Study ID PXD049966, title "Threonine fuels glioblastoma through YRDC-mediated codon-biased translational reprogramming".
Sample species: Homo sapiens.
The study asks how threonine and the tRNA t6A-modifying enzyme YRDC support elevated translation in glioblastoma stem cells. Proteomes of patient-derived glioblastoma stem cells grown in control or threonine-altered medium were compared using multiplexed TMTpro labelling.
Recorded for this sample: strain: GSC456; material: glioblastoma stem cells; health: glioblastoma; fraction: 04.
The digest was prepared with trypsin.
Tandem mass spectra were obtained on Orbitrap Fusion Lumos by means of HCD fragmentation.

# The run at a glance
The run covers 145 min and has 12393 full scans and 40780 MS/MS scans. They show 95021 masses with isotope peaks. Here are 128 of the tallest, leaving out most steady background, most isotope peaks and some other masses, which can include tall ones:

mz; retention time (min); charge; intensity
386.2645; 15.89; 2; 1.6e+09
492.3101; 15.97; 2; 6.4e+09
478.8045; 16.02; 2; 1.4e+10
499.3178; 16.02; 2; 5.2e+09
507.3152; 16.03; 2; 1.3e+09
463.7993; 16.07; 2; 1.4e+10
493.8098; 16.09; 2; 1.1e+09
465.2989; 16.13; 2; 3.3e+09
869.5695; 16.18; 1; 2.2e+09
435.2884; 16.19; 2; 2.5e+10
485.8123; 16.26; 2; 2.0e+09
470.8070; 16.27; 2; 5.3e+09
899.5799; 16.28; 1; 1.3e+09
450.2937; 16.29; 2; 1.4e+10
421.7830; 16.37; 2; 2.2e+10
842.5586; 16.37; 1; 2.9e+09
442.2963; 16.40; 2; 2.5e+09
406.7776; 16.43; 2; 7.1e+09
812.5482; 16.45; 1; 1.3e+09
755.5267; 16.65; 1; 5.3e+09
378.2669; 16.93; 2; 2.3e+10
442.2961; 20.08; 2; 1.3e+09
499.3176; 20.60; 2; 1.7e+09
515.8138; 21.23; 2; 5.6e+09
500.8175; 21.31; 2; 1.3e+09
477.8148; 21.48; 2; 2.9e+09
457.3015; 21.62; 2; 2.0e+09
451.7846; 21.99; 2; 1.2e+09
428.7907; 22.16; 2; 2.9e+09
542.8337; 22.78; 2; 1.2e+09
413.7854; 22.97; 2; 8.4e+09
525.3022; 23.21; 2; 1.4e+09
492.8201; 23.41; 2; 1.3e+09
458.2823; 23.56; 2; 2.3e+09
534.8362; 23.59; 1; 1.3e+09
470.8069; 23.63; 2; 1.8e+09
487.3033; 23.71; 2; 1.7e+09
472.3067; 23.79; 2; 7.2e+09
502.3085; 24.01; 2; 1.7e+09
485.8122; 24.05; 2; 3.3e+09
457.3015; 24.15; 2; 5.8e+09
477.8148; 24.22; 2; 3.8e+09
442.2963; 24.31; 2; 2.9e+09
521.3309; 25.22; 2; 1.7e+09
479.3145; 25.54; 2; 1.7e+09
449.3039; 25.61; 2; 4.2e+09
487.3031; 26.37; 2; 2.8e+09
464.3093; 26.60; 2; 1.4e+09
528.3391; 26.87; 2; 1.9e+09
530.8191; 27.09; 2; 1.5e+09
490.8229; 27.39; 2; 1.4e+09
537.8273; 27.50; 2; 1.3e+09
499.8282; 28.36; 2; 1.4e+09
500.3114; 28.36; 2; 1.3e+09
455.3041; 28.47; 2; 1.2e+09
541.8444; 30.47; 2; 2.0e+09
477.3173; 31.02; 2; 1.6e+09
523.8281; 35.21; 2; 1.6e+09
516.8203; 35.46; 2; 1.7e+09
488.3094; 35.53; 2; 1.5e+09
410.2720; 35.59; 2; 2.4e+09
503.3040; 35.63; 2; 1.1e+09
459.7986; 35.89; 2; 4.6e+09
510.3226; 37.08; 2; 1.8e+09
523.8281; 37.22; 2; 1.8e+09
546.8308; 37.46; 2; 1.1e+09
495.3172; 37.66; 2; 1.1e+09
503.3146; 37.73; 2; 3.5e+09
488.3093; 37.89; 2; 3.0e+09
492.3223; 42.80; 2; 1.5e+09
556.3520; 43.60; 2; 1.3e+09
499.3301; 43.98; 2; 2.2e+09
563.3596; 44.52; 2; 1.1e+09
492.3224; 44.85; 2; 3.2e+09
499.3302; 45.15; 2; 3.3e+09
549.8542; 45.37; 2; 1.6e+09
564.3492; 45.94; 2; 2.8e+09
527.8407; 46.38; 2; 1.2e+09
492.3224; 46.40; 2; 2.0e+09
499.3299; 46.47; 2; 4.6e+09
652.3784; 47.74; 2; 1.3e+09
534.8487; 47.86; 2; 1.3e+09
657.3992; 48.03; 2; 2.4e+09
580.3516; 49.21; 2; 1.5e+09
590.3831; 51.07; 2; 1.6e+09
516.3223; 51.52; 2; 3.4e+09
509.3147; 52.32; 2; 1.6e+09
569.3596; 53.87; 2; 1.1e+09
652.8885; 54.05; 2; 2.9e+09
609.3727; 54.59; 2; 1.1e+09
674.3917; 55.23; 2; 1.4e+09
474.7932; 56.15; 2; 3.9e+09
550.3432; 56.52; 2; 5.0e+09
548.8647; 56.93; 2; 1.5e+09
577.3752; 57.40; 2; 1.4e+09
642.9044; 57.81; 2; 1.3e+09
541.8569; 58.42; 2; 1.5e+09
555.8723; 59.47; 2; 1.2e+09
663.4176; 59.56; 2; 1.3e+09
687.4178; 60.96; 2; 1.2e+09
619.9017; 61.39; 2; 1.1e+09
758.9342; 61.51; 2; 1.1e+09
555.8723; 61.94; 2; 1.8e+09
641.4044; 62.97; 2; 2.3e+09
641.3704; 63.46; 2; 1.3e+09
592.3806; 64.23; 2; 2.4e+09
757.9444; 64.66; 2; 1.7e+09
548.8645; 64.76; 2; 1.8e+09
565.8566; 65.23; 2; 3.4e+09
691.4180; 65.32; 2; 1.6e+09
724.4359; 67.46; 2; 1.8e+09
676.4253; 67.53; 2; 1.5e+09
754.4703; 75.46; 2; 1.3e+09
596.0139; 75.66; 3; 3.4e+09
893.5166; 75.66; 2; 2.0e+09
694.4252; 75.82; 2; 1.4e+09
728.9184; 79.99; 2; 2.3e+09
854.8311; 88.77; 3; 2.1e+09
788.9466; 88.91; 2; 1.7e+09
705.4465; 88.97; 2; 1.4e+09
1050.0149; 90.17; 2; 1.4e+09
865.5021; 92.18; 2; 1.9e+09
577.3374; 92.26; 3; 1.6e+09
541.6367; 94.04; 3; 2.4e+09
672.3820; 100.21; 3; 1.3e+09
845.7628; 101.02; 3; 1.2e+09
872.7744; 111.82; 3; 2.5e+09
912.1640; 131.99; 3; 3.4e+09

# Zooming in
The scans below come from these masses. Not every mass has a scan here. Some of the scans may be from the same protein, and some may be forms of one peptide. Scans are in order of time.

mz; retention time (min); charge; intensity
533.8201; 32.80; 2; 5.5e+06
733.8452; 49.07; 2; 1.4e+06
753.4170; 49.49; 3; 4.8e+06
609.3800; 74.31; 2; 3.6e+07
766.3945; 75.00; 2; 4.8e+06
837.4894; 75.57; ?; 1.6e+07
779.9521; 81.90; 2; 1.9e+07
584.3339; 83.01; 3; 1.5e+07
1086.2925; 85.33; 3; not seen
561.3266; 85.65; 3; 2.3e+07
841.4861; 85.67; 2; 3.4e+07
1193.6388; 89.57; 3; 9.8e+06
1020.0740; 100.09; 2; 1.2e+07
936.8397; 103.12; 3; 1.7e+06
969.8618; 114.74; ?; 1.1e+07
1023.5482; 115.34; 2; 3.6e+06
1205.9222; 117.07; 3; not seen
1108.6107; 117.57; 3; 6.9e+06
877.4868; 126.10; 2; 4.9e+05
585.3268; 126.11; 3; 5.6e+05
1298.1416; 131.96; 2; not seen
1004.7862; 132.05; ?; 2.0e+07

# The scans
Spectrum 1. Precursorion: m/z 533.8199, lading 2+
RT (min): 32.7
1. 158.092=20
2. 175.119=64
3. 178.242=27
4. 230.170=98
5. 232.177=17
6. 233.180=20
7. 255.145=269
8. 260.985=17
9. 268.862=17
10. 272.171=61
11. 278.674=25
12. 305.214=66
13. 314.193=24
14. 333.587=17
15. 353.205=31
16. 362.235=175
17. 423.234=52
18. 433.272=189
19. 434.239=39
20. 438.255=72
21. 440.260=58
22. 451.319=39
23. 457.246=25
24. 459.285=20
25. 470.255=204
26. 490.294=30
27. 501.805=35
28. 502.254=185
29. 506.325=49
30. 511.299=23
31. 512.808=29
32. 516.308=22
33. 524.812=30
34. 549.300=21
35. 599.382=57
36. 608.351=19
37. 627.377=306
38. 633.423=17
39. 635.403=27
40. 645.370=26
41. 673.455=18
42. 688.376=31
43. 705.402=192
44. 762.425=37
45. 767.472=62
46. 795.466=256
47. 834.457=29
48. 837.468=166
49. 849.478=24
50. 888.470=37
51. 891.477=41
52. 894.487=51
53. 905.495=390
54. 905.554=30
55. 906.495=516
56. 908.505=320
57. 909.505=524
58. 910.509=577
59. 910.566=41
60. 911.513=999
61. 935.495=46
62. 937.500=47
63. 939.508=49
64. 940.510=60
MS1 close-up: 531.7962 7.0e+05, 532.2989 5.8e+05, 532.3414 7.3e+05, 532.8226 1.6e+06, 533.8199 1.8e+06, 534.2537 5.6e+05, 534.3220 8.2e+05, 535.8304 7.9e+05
Call: [+304.2071]-GPPAPAPR
Reliability: near certain
Not ruled out: none close
From: Histone-lysine N-methyltransferase SETD1A (SETD1A, O15047) (or a close relative)
Annotation: y1-NH3 (158.092), y1 (175.119), y2-NH3 (255.145), y2 (272.171), whole tag (305.214), y7(2+) (353.205), b1 (362.235), y4-NH3 (423.234), int(PPAPA) (434.239), y4 (440.260), b2 (459.285), y5 (511.299), precursor-H2O(2+) (524.812), a4 (599.382), y6 (608.351), b4 (627.377), y7-NH3 (688.376), y7 (705.402), a6 (767.472), b6 (795.466)

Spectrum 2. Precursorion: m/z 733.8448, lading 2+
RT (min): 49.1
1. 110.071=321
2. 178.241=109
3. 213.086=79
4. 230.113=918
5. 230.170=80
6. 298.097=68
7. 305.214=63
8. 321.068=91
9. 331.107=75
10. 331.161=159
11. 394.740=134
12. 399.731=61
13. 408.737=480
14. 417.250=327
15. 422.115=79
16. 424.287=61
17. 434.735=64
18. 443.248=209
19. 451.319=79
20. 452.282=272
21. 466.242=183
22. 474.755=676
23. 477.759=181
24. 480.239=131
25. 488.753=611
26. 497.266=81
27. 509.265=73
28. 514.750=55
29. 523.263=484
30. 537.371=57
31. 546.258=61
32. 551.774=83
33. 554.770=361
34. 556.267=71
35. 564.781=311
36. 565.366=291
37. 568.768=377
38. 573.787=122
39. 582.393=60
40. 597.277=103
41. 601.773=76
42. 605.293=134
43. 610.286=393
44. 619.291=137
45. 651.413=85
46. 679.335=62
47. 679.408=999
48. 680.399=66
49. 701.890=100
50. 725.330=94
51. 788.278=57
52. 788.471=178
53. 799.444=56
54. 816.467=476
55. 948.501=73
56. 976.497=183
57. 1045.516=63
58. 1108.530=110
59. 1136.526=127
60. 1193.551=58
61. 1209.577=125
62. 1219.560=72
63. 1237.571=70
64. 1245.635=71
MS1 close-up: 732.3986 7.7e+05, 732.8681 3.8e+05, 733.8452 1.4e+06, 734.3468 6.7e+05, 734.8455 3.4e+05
Call: [+304.2071]-FINHC[+57.0215]C[+57.0215]TPN
Reliability: near certain
Not ruled out: none close
From: Histone-lysine N-methyltransferase SETD1A (SETD1A, O15047)
Annotation: imm. H (110.071), y2-NH3 (213.086), y2 (230.113), int(HC[+57.0215]) (298.097), whole tag (305.214), int(C[+57.0215]C[+57.0215]) (321.068), y3 (331.161), b4-H2O(2+) (399.731), b4(2+) (408.737), int(C[+57.0215]C[+57.0215]T) (422.115), a1 (424.287), b1 (452.282), b5-NH3(2+) (480.239), b5(2+) (488.753), a2 (537.371), b2 (565.366), b6(2+) (568.768), b7-H2O(2+) (610.286), b7(2+) (619.291), a3 (651.413), b3 (679.408), precursor-NH3(2+) (725.330), y6 (788.278), a4 (788.471), b4-NH3 (799.444), b4 (816.467), a5 (948.501), b5 (976.497), a6 (1108.530), b6 (1136.526), a7 (1209.577), b7-H2O (1219.560), b7 (1237.571)

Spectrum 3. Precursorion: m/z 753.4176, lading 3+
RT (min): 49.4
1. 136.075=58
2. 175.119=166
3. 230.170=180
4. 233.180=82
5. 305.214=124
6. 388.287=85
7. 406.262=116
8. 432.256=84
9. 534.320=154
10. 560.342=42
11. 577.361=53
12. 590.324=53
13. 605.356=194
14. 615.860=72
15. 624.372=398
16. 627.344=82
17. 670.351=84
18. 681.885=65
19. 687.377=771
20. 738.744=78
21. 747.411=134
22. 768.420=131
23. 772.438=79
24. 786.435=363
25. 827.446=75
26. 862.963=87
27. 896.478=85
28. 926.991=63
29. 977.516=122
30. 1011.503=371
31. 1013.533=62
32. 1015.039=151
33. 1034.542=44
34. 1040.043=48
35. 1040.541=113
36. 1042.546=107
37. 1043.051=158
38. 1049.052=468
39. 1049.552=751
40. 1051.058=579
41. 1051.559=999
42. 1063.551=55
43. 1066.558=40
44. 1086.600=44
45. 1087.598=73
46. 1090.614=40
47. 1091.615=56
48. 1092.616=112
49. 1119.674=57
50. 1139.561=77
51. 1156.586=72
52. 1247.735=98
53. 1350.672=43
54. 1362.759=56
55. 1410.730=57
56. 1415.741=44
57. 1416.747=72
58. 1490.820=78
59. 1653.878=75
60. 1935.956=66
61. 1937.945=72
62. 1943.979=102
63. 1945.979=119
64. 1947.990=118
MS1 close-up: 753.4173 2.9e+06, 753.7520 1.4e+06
Call: [+304.2071]-TQAYQDQK[+304.2071]PGTSGLR
Reliability: near certain
Not ruled out: none close
From: Phosphoglucomutase-1 (PGM1, P36871)
Annotation: imm. Y (136.075), y1 (175.119), whole tag (305.214), b1 (406.262), y4 (432.256), b2 (534.320), y8(2+) (560.342), a3 (577.361), y6 (590.324), b3 (605.356), y9-NH3(2+) (615.860), y9(2+) (624.372), y7-NH3 (670.351), y10(2+) (681.885), y7 (687.377), precursor-H2O(3+) (747.411), b4 (768.420), b8(2+) (786.435), y12(2+) (827.446), y13(2+) (862.963), b5 (896.478), y14(2+) (926.991), b13-NH3(2+) (977.516), b6 (1011.503), y8 (1119.674), b7 (1139.561), y9 (1247.735), y10 (1362.759), y11 (1490.820), y12 (1653.878)

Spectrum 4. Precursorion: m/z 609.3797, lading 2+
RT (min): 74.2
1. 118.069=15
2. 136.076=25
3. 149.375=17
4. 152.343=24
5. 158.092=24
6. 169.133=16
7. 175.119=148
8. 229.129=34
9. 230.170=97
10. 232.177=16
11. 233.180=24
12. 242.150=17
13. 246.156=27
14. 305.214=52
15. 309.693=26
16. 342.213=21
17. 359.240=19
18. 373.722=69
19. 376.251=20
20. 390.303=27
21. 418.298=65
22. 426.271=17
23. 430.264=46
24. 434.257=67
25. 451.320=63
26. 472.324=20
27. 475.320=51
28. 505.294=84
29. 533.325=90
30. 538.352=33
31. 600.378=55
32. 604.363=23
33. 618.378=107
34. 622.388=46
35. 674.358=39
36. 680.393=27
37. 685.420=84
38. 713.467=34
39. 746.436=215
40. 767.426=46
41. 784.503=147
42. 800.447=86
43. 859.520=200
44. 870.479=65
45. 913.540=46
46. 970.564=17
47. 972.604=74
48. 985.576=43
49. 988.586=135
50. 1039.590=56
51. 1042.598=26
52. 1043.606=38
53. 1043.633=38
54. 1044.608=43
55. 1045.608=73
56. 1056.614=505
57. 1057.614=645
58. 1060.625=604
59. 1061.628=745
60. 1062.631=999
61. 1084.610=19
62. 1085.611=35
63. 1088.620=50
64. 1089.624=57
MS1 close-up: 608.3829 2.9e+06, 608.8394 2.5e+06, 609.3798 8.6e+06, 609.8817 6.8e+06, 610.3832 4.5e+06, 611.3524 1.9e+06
Call: [+304.2071]-EAIQLIAR
Reliability: near certain
Not ruled out: none close
From: Phosphoglucomutase-1 (PGM1, P36871)
Annotation: y1-NH3 (158.092), y1 (175.119), y2-NH3 (229.129), y2 (246.156), whole tag (305.214), y3-NH3 (342.213), y3 (359.240), b1 (434.257), y4 (472.324), b2 (505.294), y5 (600.378), b3 (618.378), y6 (713.467), b4 (746.436), y7 (784.503), b5 (859.520), b6 (972.604), b7 (1043.633)

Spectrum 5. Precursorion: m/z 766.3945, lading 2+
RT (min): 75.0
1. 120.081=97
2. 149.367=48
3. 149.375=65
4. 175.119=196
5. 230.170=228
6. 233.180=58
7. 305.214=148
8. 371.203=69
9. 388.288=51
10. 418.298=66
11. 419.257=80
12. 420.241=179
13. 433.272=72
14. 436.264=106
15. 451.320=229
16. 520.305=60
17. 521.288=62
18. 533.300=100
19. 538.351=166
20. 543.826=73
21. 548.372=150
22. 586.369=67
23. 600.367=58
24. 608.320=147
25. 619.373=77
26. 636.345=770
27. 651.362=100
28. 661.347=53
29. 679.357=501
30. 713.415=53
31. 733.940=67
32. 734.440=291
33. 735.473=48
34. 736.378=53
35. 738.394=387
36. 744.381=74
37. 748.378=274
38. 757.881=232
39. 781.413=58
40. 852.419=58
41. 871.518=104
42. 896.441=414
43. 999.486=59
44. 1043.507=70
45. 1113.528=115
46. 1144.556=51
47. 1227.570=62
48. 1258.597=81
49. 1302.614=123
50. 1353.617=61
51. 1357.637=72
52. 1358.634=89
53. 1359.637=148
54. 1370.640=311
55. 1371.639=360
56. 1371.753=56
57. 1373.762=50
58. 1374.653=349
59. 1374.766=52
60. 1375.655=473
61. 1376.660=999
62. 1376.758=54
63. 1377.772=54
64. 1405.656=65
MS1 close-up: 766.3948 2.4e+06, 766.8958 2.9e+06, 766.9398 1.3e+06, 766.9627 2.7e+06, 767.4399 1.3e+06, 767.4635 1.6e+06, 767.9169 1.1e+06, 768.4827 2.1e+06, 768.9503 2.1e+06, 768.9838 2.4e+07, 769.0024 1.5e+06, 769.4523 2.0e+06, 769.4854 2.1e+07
Call: [+304.2071]-NNFTDFTNVR
Reliability: near certain
Not ruled out: none close
From: Adenosine 5'-monophosphoramidase HINT3 (HINT3, Q9NQE9)
Annotation: imm. F (120.081), y1 (175.119), whole tag (305.214), y3-NH3 (371.203), b1 (419.257), b2 (533.300), y5 (636.345), precursor-NH3(2+) (757.881), b4 (781.413), y7 (852.419), b5 (896.441), y8 (999.486), b6 (1043.507), y9 (1113.528), b7 (1144.556), b8 (1258.597)

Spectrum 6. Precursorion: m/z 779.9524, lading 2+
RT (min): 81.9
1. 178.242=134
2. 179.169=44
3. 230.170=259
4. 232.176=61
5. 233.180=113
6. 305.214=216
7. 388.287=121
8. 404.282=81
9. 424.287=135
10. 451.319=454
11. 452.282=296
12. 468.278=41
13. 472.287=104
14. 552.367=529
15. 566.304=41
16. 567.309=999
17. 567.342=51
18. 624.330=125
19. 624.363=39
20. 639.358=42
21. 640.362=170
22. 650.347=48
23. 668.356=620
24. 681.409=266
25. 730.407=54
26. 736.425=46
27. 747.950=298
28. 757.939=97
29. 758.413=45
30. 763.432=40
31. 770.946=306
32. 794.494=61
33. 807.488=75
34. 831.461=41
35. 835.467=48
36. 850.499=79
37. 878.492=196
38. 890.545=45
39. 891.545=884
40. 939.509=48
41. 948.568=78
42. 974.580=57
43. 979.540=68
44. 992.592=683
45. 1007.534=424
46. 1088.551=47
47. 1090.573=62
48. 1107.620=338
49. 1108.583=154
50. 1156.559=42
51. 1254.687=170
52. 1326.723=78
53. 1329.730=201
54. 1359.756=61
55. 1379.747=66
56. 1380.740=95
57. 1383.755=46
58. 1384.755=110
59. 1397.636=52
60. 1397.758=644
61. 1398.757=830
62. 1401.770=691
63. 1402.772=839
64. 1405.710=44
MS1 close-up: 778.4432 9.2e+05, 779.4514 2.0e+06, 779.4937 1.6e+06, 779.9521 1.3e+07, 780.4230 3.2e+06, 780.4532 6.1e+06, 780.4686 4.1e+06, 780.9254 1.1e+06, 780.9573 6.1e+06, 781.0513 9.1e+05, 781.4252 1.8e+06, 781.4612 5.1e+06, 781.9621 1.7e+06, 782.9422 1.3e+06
Call: [+304.2071]-FDTPLETK[+304.2071]
Reliability: near certain
Not ruled out: none close
From: Lysosomal alpha-mannosidase (MAN2B1, O00754)
Annotation: whole tag (305.214), a1 (424.287), y1 (451.319), b1 (452.282), y2 (552.367), b2 (567.309), a3 (640.362), b3-H2O (650.347), b3 (668.356), y3 (681.409), precursor-H2O(2+) (770.946), y4 (794.494), a5 (850.499), b5 (878.492), y5 (891.545), y6-H2O (974.580), a6 (979.540), y6 (992.592), b6 (1007.534), b7-H2O (1090.573), y7 (1107.620), b7 (1108.583)

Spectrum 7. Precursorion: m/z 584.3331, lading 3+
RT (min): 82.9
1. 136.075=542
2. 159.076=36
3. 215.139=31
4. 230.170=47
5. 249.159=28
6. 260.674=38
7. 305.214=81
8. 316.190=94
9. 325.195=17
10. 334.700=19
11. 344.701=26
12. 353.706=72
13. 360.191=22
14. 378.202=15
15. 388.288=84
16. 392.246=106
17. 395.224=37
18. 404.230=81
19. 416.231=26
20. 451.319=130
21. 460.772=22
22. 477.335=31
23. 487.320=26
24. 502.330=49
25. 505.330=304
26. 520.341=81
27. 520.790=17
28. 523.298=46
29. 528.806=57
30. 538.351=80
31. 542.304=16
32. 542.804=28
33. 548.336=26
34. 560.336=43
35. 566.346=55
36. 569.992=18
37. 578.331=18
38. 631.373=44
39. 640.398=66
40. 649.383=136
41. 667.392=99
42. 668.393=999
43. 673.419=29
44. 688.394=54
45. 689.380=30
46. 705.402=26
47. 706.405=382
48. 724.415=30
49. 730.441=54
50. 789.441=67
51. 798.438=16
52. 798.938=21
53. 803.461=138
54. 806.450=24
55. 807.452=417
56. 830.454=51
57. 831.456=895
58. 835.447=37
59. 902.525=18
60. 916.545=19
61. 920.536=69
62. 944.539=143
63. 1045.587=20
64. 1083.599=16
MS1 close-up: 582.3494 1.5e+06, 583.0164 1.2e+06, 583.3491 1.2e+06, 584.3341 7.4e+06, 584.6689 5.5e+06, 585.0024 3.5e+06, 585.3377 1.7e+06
Call: [+304.2071]-SIYYITGES[-18.0106]K[+304.2071]
Reliability: likely
Not ruled out: [+304.2071]-SIYYITGE[-18.0106]SK[+304.2071] (long shot)
Positional isomers that this scan does not fully resolve.
From: Heat shock protein HSP 90-beta (HSP90AB1, P08238) (or a close relative)
Annotation, taking the likeliest candidate: imm. Y (136.075), int(TG) (159.076), int(IT) (215.139), y2(2+) (260.674), whole tag (305.214), y3-H2O(2+) (316.190), y3(2+) (325.195), y4-H2O(2+) (344.701), y4(2+) (353.706), int(YIT-H2O) (360.191), int(YIT) (378.202), b1 (392.246), y5-H2O(2+) (395.224), y5(2+) (404.230), y1 (451.319), y6(2+) (460.772), a2 (477.335), b2-H2O (487.320), y2-H2O (502.330), b2 (505.330), y2 (520.341), y7(2+) (542.304), precursor-H2O(3+) (578.331), y3-H2O (631.373), a3 (640.398), y3 (649.383), b3 (668.393), y4-H2O (688.394), y4-NH3 (689.380), y4 (706.405), y5-H2O (789.441), a4 (803.461), y5 (807.452), b4 (831.456), y6-H2O (902.525), a5 (916.545), y6 (920.536), b5 (944.539), b6 (1045.587), y7 (1083.599)

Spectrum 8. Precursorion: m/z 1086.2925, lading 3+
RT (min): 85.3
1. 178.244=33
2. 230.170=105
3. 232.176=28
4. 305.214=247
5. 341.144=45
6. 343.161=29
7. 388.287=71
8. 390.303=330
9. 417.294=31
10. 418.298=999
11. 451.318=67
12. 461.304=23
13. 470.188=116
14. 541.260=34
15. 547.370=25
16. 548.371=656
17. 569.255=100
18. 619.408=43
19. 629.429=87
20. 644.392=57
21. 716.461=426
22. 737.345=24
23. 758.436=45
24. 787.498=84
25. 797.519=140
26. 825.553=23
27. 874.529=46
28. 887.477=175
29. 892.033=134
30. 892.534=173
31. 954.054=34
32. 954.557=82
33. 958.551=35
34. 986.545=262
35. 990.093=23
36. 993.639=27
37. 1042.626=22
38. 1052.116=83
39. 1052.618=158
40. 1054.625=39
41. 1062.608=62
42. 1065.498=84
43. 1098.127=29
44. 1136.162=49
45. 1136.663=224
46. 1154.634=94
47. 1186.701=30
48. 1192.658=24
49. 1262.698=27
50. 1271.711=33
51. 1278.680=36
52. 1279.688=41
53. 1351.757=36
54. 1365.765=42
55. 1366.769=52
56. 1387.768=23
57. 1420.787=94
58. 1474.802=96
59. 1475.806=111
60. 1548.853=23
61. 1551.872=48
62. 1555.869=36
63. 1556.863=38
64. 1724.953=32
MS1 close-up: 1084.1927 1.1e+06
Call: [+304.2071]-IPENEVPAPVK[+304.2071]PVTDSTSAPAPK[+304.2071]
Reliability: near certain
Not ruled out: none close
From: Intersectin-1 (ITSN1, Q15811)
Annotation: whole tag (305.214), int(PEN) (341.144), int(NEV) (343.161), a1 (390.303), b1 (418.298), y1 (451.318), int(PENE) (470.188), y2 (548.371), int(PENEV) (569.255), y3 (619.408), int(PVK[+304.2071]) (629.429), b3 (644.392), y4 (716.461), b4 (758.436), y5 (787.498), int(PAPVK[+304.2071]) (797.519), int(PVK[+304.2071]PV) (825.553), y6 (874.529), b5 (887.477), b11(2+) (892.033), b11(2+) isotope (892.534), y13(2+) (954.054), y7-NH3 (958.551), b6 (986.545), b13(2+) (990.093), y15(2+) (1052.116), y15(2+) isotope (1052.618), y8 (1062.608), b15(2+) (1098.127), y17(2+) (1136.162), b8 (1154.634), b19-NH3(2+) (1262.698), y10 (1278.680), y10 isotope (1279.688), y12 (1474.802), y12 isotope (1475.806)

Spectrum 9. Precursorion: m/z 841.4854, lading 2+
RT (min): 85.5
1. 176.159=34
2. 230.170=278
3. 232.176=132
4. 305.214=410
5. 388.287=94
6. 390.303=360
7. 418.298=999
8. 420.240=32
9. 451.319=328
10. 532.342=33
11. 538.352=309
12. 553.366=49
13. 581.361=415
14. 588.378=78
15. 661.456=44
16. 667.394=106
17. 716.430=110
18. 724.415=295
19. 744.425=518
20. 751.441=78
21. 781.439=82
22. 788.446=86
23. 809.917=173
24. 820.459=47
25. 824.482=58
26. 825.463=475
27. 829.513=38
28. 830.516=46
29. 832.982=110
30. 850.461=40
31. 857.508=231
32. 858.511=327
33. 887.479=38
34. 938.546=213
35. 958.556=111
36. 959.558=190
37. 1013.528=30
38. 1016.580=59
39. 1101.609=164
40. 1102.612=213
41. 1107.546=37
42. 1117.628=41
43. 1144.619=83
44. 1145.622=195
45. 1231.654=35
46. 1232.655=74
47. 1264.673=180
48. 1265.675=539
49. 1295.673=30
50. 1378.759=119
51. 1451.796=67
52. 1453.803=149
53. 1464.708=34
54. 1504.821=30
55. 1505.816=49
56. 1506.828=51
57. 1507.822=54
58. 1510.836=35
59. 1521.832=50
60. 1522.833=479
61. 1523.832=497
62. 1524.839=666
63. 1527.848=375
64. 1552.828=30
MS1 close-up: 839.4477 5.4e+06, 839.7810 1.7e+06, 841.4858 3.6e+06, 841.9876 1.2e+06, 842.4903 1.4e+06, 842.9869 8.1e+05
Call: [+304.2071]-IYYITGESK[+304.2071]
Reliability: near certain
Not ruled out: none close
From: Heat shock protein HSP 90-beta (HSP90AB1, P08238) (or a close relative)
Annotation: whole tag (305.214), a1 (390.303), b1 (418.298), y1 (451.319), y2 (538.352), a2 (553.366), b2 (581.361), y3 (667.394), a3 (716.430), y4 (724.415), b3 (744.425), y5 (825.463), a4 (829.513), b4 (857.508), y6 (938.546), b5 (958.556), y7 (1101.609), y7 isotope (1102.612), b7 (1144.619), b8 (1231.654), y8 (1264.673)

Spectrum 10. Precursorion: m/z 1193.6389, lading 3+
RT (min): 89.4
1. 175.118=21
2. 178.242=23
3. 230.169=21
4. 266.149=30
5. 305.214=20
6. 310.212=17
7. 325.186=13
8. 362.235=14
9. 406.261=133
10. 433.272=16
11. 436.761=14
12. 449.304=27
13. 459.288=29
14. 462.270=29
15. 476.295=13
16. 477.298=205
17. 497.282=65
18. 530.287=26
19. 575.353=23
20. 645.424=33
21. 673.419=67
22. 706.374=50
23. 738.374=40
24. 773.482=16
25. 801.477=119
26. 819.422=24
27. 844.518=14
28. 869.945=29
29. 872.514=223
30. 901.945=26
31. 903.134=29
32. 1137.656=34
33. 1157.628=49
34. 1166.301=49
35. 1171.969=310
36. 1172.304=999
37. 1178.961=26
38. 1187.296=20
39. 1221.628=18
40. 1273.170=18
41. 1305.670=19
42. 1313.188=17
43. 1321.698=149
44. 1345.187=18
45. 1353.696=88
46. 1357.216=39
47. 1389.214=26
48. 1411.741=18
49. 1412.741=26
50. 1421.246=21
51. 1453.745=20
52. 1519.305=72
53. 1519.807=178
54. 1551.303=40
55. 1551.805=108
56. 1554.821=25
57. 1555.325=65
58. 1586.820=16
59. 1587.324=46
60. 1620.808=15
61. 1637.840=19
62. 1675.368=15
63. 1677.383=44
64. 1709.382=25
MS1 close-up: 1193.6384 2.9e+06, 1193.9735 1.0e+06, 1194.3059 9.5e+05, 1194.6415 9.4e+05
Call: [+304.2071]-TAPVQAPPAPVIVTETPEPAM[+15.9949]TSGVYRPPGAR selected as M+1
Reliability: very likely
Not ruled out: none close
From: Protein CDV3 homolog (CDV3, Q9UKY7)
Annotation: y1 (175.118), int(APP) (266.149), whole tag (305.214), int(PVI) (310.212), int(PVQ) (325.186), b1 (406.261), a2 (449.304), b2-H2O (459.288), int(PPAPV) (462.270), b2 (477.298), y5 (497.282), y10(2+) (530.287), int(PPAPVI) (575.353), a4 (645.424), b4 (673.419), y14-CH4SO(2+) (706.374), y14(2+) (738.374), a5 (773.482), b5 (801.477), a6 (844.518), y17-CH4SO(2+) (869.945), b6 (872.514), y17(2+) (901.945), b9 (1137.656), precursor-CH4SO(3+) (1171.969), precursor-CH4SO(3+) isotope (1172.304), precursor-H2O(3+) (1187.296), y26-CH4SO(2+) (1321.698), y26-NH3(2+) (1345.187), y26(2+) (1353.696), y27-CH4SO(2+) (1357.216), y27(2+) (1389.214), y14-CH4SO (1411.741), y14-CH4SO isotope (1412.741), y30-CH4SO(2+) (1519.305), y30-CH4SO(2+) isotope (1519.807), y30(2+) (1551.303), y30(2+) isotope (1551.805), y31-CH4SO(2+) (1554.821), y31-CH4SO(2+) isotope (1555.325), y31(2+) (1586.820), y31(2+) isotope (1587.324), y16-CH4SO (1637.840)

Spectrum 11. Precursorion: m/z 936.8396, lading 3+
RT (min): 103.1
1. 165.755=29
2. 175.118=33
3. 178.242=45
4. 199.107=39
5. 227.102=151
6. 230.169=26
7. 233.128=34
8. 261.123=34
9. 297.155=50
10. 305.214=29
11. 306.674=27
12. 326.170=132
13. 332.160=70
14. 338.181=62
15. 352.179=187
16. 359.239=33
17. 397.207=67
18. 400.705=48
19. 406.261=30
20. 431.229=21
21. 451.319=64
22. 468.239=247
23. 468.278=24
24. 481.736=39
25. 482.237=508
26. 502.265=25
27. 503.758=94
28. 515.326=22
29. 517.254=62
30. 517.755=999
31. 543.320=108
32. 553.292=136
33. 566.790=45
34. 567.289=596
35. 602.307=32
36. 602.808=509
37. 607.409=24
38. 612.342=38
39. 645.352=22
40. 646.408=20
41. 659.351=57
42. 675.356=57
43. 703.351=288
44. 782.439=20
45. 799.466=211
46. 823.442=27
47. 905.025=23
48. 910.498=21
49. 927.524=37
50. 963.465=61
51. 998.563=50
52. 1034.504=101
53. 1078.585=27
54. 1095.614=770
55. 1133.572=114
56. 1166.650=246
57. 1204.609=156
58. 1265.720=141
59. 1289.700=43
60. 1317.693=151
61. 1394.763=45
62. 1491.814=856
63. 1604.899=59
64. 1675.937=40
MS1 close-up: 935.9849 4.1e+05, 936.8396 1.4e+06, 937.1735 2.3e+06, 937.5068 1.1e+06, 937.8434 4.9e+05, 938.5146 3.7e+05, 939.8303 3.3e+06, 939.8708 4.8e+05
Call: [+304.2071]-THC[+57.0215]PYAVALPEVAPAQPLTEALR
Reliability: near certain
Not ruled out: none close
From: Integrator complex assembly factor BRAT1 (BRAT1, Q6PJG6)
Annotation: y1 (175.118), int(PE-CO) (199.107), int(PE) (227.102), int(PY-CO) (233.128), int(PY) (261.123), int(PAQ) (297.155), whole tag (305.214), int(PEV) (326.170), int(PYA) (332.160), b3(2+) (352.179), y3 (359.239), int(PEVA) (397.207), b4(2+) (400.705), b1 (406.261), int(PYAV) (431.229), b5(2+) (482.237), int(PYAVA) (502.265), a2 (515.326), b6(2+) (517.755), b2 (543.320), b7(2+) (567.289), b8(2+) (602.808), b9(2+) (659.351), a3 (675.356), b3 (703.351), y7-NH3 (782.439), y7 (799.466), y8-NH3 (910.498), y8 (927.524), b5 (963.465), y9 (998.563), b6 (1034.504), y10-NH3 (1078.585), y10 (1095.614), b7 (1133.572), y11 (1166.650), b8 (1204.609), y12 (1265.720), a9 (1289.700), b9 (1317.693), y13 (1394.763), y14 (1491.814), y15 (1604.899), y16 (1675.937)

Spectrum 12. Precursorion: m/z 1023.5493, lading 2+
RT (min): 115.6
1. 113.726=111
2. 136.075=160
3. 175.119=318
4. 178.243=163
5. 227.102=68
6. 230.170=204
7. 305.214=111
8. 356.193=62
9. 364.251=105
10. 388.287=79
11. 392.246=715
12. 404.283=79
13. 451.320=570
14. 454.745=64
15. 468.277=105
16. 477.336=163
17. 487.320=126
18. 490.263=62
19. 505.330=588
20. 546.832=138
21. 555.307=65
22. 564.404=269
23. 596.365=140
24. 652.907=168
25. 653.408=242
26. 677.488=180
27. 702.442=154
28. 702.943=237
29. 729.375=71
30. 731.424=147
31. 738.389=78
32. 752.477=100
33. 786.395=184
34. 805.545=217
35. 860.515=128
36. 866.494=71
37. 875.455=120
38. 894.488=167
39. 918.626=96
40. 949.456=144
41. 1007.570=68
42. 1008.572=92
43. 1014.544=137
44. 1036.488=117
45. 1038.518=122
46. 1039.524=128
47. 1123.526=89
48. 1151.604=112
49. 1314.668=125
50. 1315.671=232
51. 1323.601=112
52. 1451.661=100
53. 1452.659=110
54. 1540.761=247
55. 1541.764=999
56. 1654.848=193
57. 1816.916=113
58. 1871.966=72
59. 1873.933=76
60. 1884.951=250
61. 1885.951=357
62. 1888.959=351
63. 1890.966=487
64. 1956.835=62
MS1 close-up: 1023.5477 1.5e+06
Call: [+304.2071]-SLPEYLYSSGLLQDR selected as M+1
Reliability: near certain
Not ruled out: none close
From: Acyl-coenzyme A thioesterase MBLAC2 (MBLAC2, Q68D91)
Annotation: imm. Y (136.075), y1 (175.119), whole tag (305.214), a1 (364.251), b1 (392.246), a2 (477.336), b2-H2O (487.320), b2 (505.330), b4 (731.424), a5 (866.494), y8 (875.455), b5 (894.488), b6 (1007.570), b6 isotope (1008.572), y9 (1038.518), y9 isotope (1039.524), y10 (1151.604), y11 (1314.668), y11 isotope (1315.671), y13 (1540.761), y13 isotope (1541.764)

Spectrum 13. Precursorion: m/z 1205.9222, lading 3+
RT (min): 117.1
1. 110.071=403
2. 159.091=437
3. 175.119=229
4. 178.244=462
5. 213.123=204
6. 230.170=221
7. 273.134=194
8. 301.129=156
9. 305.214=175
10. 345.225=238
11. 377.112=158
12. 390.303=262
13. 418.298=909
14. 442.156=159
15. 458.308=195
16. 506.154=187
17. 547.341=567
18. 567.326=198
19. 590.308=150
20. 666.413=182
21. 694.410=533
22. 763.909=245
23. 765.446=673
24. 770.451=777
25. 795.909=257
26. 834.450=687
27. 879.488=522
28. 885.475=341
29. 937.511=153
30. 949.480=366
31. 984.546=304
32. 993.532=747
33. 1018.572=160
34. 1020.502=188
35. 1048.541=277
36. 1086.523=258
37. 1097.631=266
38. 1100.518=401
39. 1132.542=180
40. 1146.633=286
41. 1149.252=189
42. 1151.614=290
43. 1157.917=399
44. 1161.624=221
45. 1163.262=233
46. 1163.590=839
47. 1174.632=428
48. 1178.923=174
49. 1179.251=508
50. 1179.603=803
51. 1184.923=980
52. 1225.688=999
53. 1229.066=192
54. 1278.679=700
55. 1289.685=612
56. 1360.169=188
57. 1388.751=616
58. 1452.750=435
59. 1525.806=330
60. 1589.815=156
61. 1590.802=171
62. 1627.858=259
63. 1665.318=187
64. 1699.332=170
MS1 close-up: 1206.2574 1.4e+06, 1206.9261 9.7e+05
Call: [+304.2071]-LEFANGGWVM[+15.9949]NDEAATHYGAIVDQM[+15.9949]TLGLR
Reliability: near certain
Not ruled out: none close
From: Lysosomal alpha-mannosidase (MAN2B1, O00754)
Annotation: imm. H (110.071), imm. W (159.091), y1 (175.119), int(HY-CO) (273.134), int(HY) (301.129), whole tag (305.214), y3 (345.225), int(M[+15.9949]ND) (377.112), a1 (390.303), b1 (418.298), y4 (458.308), int(M[+15.9949]NDE) (506.154), b2 (547.341), a3 (666.413), b3 (694.410), b4 (765.446), y7-CH4SO (770.451), y7 (834.450), b5 (879.488), y8-CH4SO (885.475), y8 (949.480), y9-CH4SO (984.546), b7 (993.532), y9 (1048.541), y10-CH4SO (1097.631), a8 (1151.614), y10 (1161.624), b8 (1179.603), y12-CH4SO (1225.688), b9 (1278.679), y12 (1289.685), y13-CH4SO (1388.751), y13 (1452.750), y14-CH4SO (1525.806), y14 (1589.815)

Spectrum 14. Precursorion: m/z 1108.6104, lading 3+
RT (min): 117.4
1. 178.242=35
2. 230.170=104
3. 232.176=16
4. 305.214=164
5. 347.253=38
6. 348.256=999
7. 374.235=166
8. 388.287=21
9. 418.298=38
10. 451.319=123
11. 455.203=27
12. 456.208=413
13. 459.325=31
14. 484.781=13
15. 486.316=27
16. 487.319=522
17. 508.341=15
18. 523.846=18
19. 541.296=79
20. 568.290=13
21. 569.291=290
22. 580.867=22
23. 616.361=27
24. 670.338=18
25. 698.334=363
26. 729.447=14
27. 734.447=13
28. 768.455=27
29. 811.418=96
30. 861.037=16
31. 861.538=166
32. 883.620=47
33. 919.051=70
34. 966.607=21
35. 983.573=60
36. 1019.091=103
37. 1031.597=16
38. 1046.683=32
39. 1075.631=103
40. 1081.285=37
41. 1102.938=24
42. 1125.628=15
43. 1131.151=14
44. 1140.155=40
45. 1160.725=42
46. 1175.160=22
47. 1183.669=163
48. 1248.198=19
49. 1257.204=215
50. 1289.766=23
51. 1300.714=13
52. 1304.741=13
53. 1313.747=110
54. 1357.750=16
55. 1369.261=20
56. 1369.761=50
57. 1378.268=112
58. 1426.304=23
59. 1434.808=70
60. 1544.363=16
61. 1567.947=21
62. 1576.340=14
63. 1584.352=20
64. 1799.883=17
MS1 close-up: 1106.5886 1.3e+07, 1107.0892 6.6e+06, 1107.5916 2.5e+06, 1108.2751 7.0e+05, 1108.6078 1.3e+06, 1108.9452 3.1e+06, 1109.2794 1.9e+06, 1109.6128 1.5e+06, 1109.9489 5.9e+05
Call: [+304.2071]-C[+47.9847]LELFSELAEDK[+304.2071]ENYK[+304.2071]K[+304.2071]
Reliability: very likely
Not ruled out: none close
From: Heat shock protein HSP 90-beta (HSP90AB1, P08238)
Annotation: whole tag (305.214), y1 (451.319), b1 (456.208), y3(2+) (523.846), a2 (541.296), b2 (569.291), y4(2+) (580.867), a3 (670.338), b3 (698.334), b4 (811.418), y6(2+) (861.538), y2 (883.620), y7(2+) (919.051), y8(2+) (983.573), y9(2+) (1019.091), y3 (1046.683), y10(2+) (1075.631), precursor-NH3(3+) (1102.938), y11-H2O(2+) (1131.151), y11(2+) (1140.155), y4 (1160.725), y12-NH3(2+) (1175.160), y12(2+) (1183.669), y13-H2O(2+) (1248.198), y13(2+) (1257.204), y5 (1289.766), y14-H2O(2+) (1304.741), y14(2+) (1313.747), y15-H2O(2+) (1369.261), y15-NH3(2+) (1369.761), y15(2+) (1378.268), y16-NH3(2+) (1426.304), y16(2+) (1434.808)

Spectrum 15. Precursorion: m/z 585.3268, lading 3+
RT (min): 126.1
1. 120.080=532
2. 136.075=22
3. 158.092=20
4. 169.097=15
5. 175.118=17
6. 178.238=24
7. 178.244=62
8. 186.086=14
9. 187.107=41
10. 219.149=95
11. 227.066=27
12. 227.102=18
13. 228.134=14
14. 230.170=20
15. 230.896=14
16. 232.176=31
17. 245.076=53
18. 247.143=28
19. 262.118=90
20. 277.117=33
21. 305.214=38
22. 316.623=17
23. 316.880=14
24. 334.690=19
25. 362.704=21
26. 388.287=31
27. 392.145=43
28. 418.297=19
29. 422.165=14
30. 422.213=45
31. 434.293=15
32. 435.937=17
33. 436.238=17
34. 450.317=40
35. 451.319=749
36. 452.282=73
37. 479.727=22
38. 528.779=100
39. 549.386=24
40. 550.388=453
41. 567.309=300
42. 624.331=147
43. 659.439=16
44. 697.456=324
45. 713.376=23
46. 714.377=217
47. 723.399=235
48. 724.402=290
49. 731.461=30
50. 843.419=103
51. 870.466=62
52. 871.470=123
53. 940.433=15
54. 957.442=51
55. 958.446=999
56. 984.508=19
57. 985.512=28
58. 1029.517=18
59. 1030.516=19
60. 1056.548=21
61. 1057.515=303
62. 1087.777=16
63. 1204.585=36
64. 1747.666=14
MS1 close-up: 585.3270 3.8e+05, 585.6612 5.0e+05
Call: [+304.2071]-FDFEDVFVK[+304.2071]
Reliability: near certain
Not ruled out: none close
From: NADH dehydrogenase [ubiquinone] 1 alpha subcomplex subunit 9, mitochondrial (NDUFA9, Q16795)
Annotation: imm. F (120.080), int(VF-CO) (219.149), int(ED-H2O) (227.066), int(ED) (245.076), int(VF) (247.143), int(FE) (277.117), whole tag (305.214), int(DFE) (392.145), y1-NH3 (434.293), y1 (451.319), b1 (452.282), y2 (550.388), b2 (567.309), y3 (697.456), b3 (714.377), b4 (843.419), b5-H2O (940.433), b5 (958.446), a6 (1029.517), a6 isotope (1030.516), b6 (1057.515), b7 (1204.585)

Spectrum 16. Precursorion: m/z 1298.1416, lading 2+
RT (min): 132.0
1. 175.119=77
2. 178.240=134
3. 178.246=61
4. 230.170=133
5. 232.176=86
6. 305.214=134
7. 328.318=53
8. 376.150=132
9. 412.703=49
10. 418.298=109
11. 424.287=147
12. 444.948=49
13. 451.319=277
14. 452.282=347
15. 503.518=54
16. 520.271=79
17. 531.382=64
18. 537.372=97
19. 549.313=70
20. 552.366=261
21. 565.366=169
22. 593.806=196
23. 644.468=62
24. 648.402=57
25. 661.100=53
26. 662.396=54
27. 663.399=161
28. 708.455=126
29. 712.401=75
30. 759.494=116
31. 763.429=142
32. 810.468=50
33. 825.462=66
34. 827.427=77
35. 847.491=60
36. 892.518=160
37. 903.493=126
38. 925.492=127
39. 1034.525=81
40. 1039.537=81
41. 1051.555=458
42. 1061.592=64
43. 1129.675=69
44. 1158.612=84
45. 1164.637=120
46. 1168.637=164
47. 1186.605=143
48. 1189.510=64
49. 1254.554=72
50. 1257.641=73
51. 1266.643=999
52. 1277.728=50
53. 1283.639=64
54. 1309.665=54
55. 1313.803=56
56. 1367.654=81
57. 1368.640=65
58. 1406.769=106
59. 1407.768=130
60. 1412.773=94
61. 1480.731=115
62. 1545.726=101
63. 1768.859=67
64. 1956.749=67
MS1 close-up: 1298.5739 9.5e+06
Call: [+304.2071]-FIM[+15.9949]DSC[+57.0215]DELIPEYLNFIR
Reliability: near certain
Not ruled out: none close
From: Heat shock protein HSP 90-beta (HSP90AB1, P08238)
Annotation: y1 (175.119), whole tag (305.214), int(IM[+15.9949]D) (376.150), a1 (424.287), b1 (452.282), a2 (537.372), y4 (549.313), b2 (565.366), b3-CH4SO (648.402), y5 (662.396), b3 (712.401), b4-CH4SO (763.429), y6 (825.462), b4 (827.427), y8-NH3 (1034.525), y8 (1051.555), y9 (1164.637), b7 (1189.510), b8-CH4SO (1254.554), y10 (1277.728), y11 (1406.769), y11 isotope (1407.768), b10-CH4SO (1480.731), y14 (1768.859)

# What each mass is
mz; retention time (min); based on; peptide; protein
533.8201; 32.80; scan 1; [+304.2071]-GPPAPAPR; SETD1A (or a close relative)
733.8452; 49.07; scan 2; [+304.2071]-FINHC[+57.0215]C[+57.0215]TPN; SETD1A
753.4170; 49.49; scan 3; [+304.2071]-TQAYQDQK[+304.2071]PGTSGLR; PGM1
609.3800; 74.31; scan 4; [+304.2071]-EAIQLIAR; PGM1
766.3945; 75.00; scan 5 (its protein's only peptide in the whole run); [+304.2071]-NNFTDFTNVR; HINT3 (rests on one peptide)
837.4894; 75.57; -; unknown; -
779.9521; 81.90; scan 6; [+304.2071]-FDTPLETK[+304.2071]; MAN2B1
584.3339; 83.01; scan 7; [+304.2071]-SIYYITGES[-18.0106]K[+304.2071] (site uncertain); HSP90AB1 (or a close relative)
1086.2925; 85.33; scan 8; [+304.2071]-IPENEVPAPVK[+304.2071]PVTDSTSAPAPK[+304.2071]; ITSN1
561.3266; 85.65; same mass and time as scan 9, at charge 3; [+304.2071]-IYYITGESK[+304.2071]; HSP90AB1 (or a close relative)
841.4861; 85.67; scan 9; [+304.2071]-IYYITGESK[+304.2071]; HSP90AB1 (or a close relative)
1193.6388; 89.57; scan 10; [+304.2071]-TAPVQAPPAPVIVTETPEPAM[+15.9949]TSGVYRPPGAR selected as M+1; CDV3
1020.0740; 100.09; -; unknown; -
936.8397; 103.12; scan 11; [+304.2071]-THC[+57.0215]PYAVALPEVAPAQPLTEALR; BRAT1
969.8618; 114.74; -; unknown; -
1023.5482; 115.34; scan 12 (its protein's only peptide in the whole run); [+304.2071]-SLPEYLYSSGLLQDR selected as M+1; MBLAC2 (rests on one peptide)
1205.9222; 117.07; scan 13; [+304.2071]-LEFANGGWVM[+15.9949]NDEAATHYGAIVDQM[+15.9949]TLGLR; MAN2B1
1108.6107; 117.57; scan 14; [+304.2071]-C[+47.9847]LELFSELAEDK[+304.2071]ENYK[+304.2071]K[+304.2071]; HSP90AB1
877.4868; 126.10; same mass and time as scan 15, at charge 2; [+304.2071]-FDFEDVFVK[+304.2071]; NDUFA9
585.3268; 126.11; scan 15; [+304.2071]-FDFEDVFVK[+304.2071]; NDUFA9
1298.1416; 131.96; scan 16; [+304.2071]-FIM[+15.9949]DSC[+57.0215]DELIPEYLNFIR; HSP90AB1
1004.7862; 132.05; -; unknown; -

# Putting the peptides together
- Scans 1 and 2: 2 peptides of Histone-lysine N-methyltransferase SETD1A (SETD1A, O15047). These scans cover residues 1139-1146 and 1644-1652 of its 1707 residues. 1 of the peptides could also come from a close relative.
- Scans 3 and 4: 2 peptides of Phosphoglucomutase-1 (PGM1, P36871). These scans cover residues 9-23 and 69-76 of its 562 residues.
- Scans 6 and 13: 2 peptides of Lysosomal alpha-mannosidase (MAN2B1, O00754). These scans cover residues 148-177 and 733-740 of its 1011 residues.
- Scans 7, 9, 14 and 16: 4 peptides of Heat shock protein HSP 90-beta (HSP90AB1, P08238). These scans cover residues 361-378, 412-428 and 482-491 of its 724 residues. 2 of the peptides could also come from a close relative.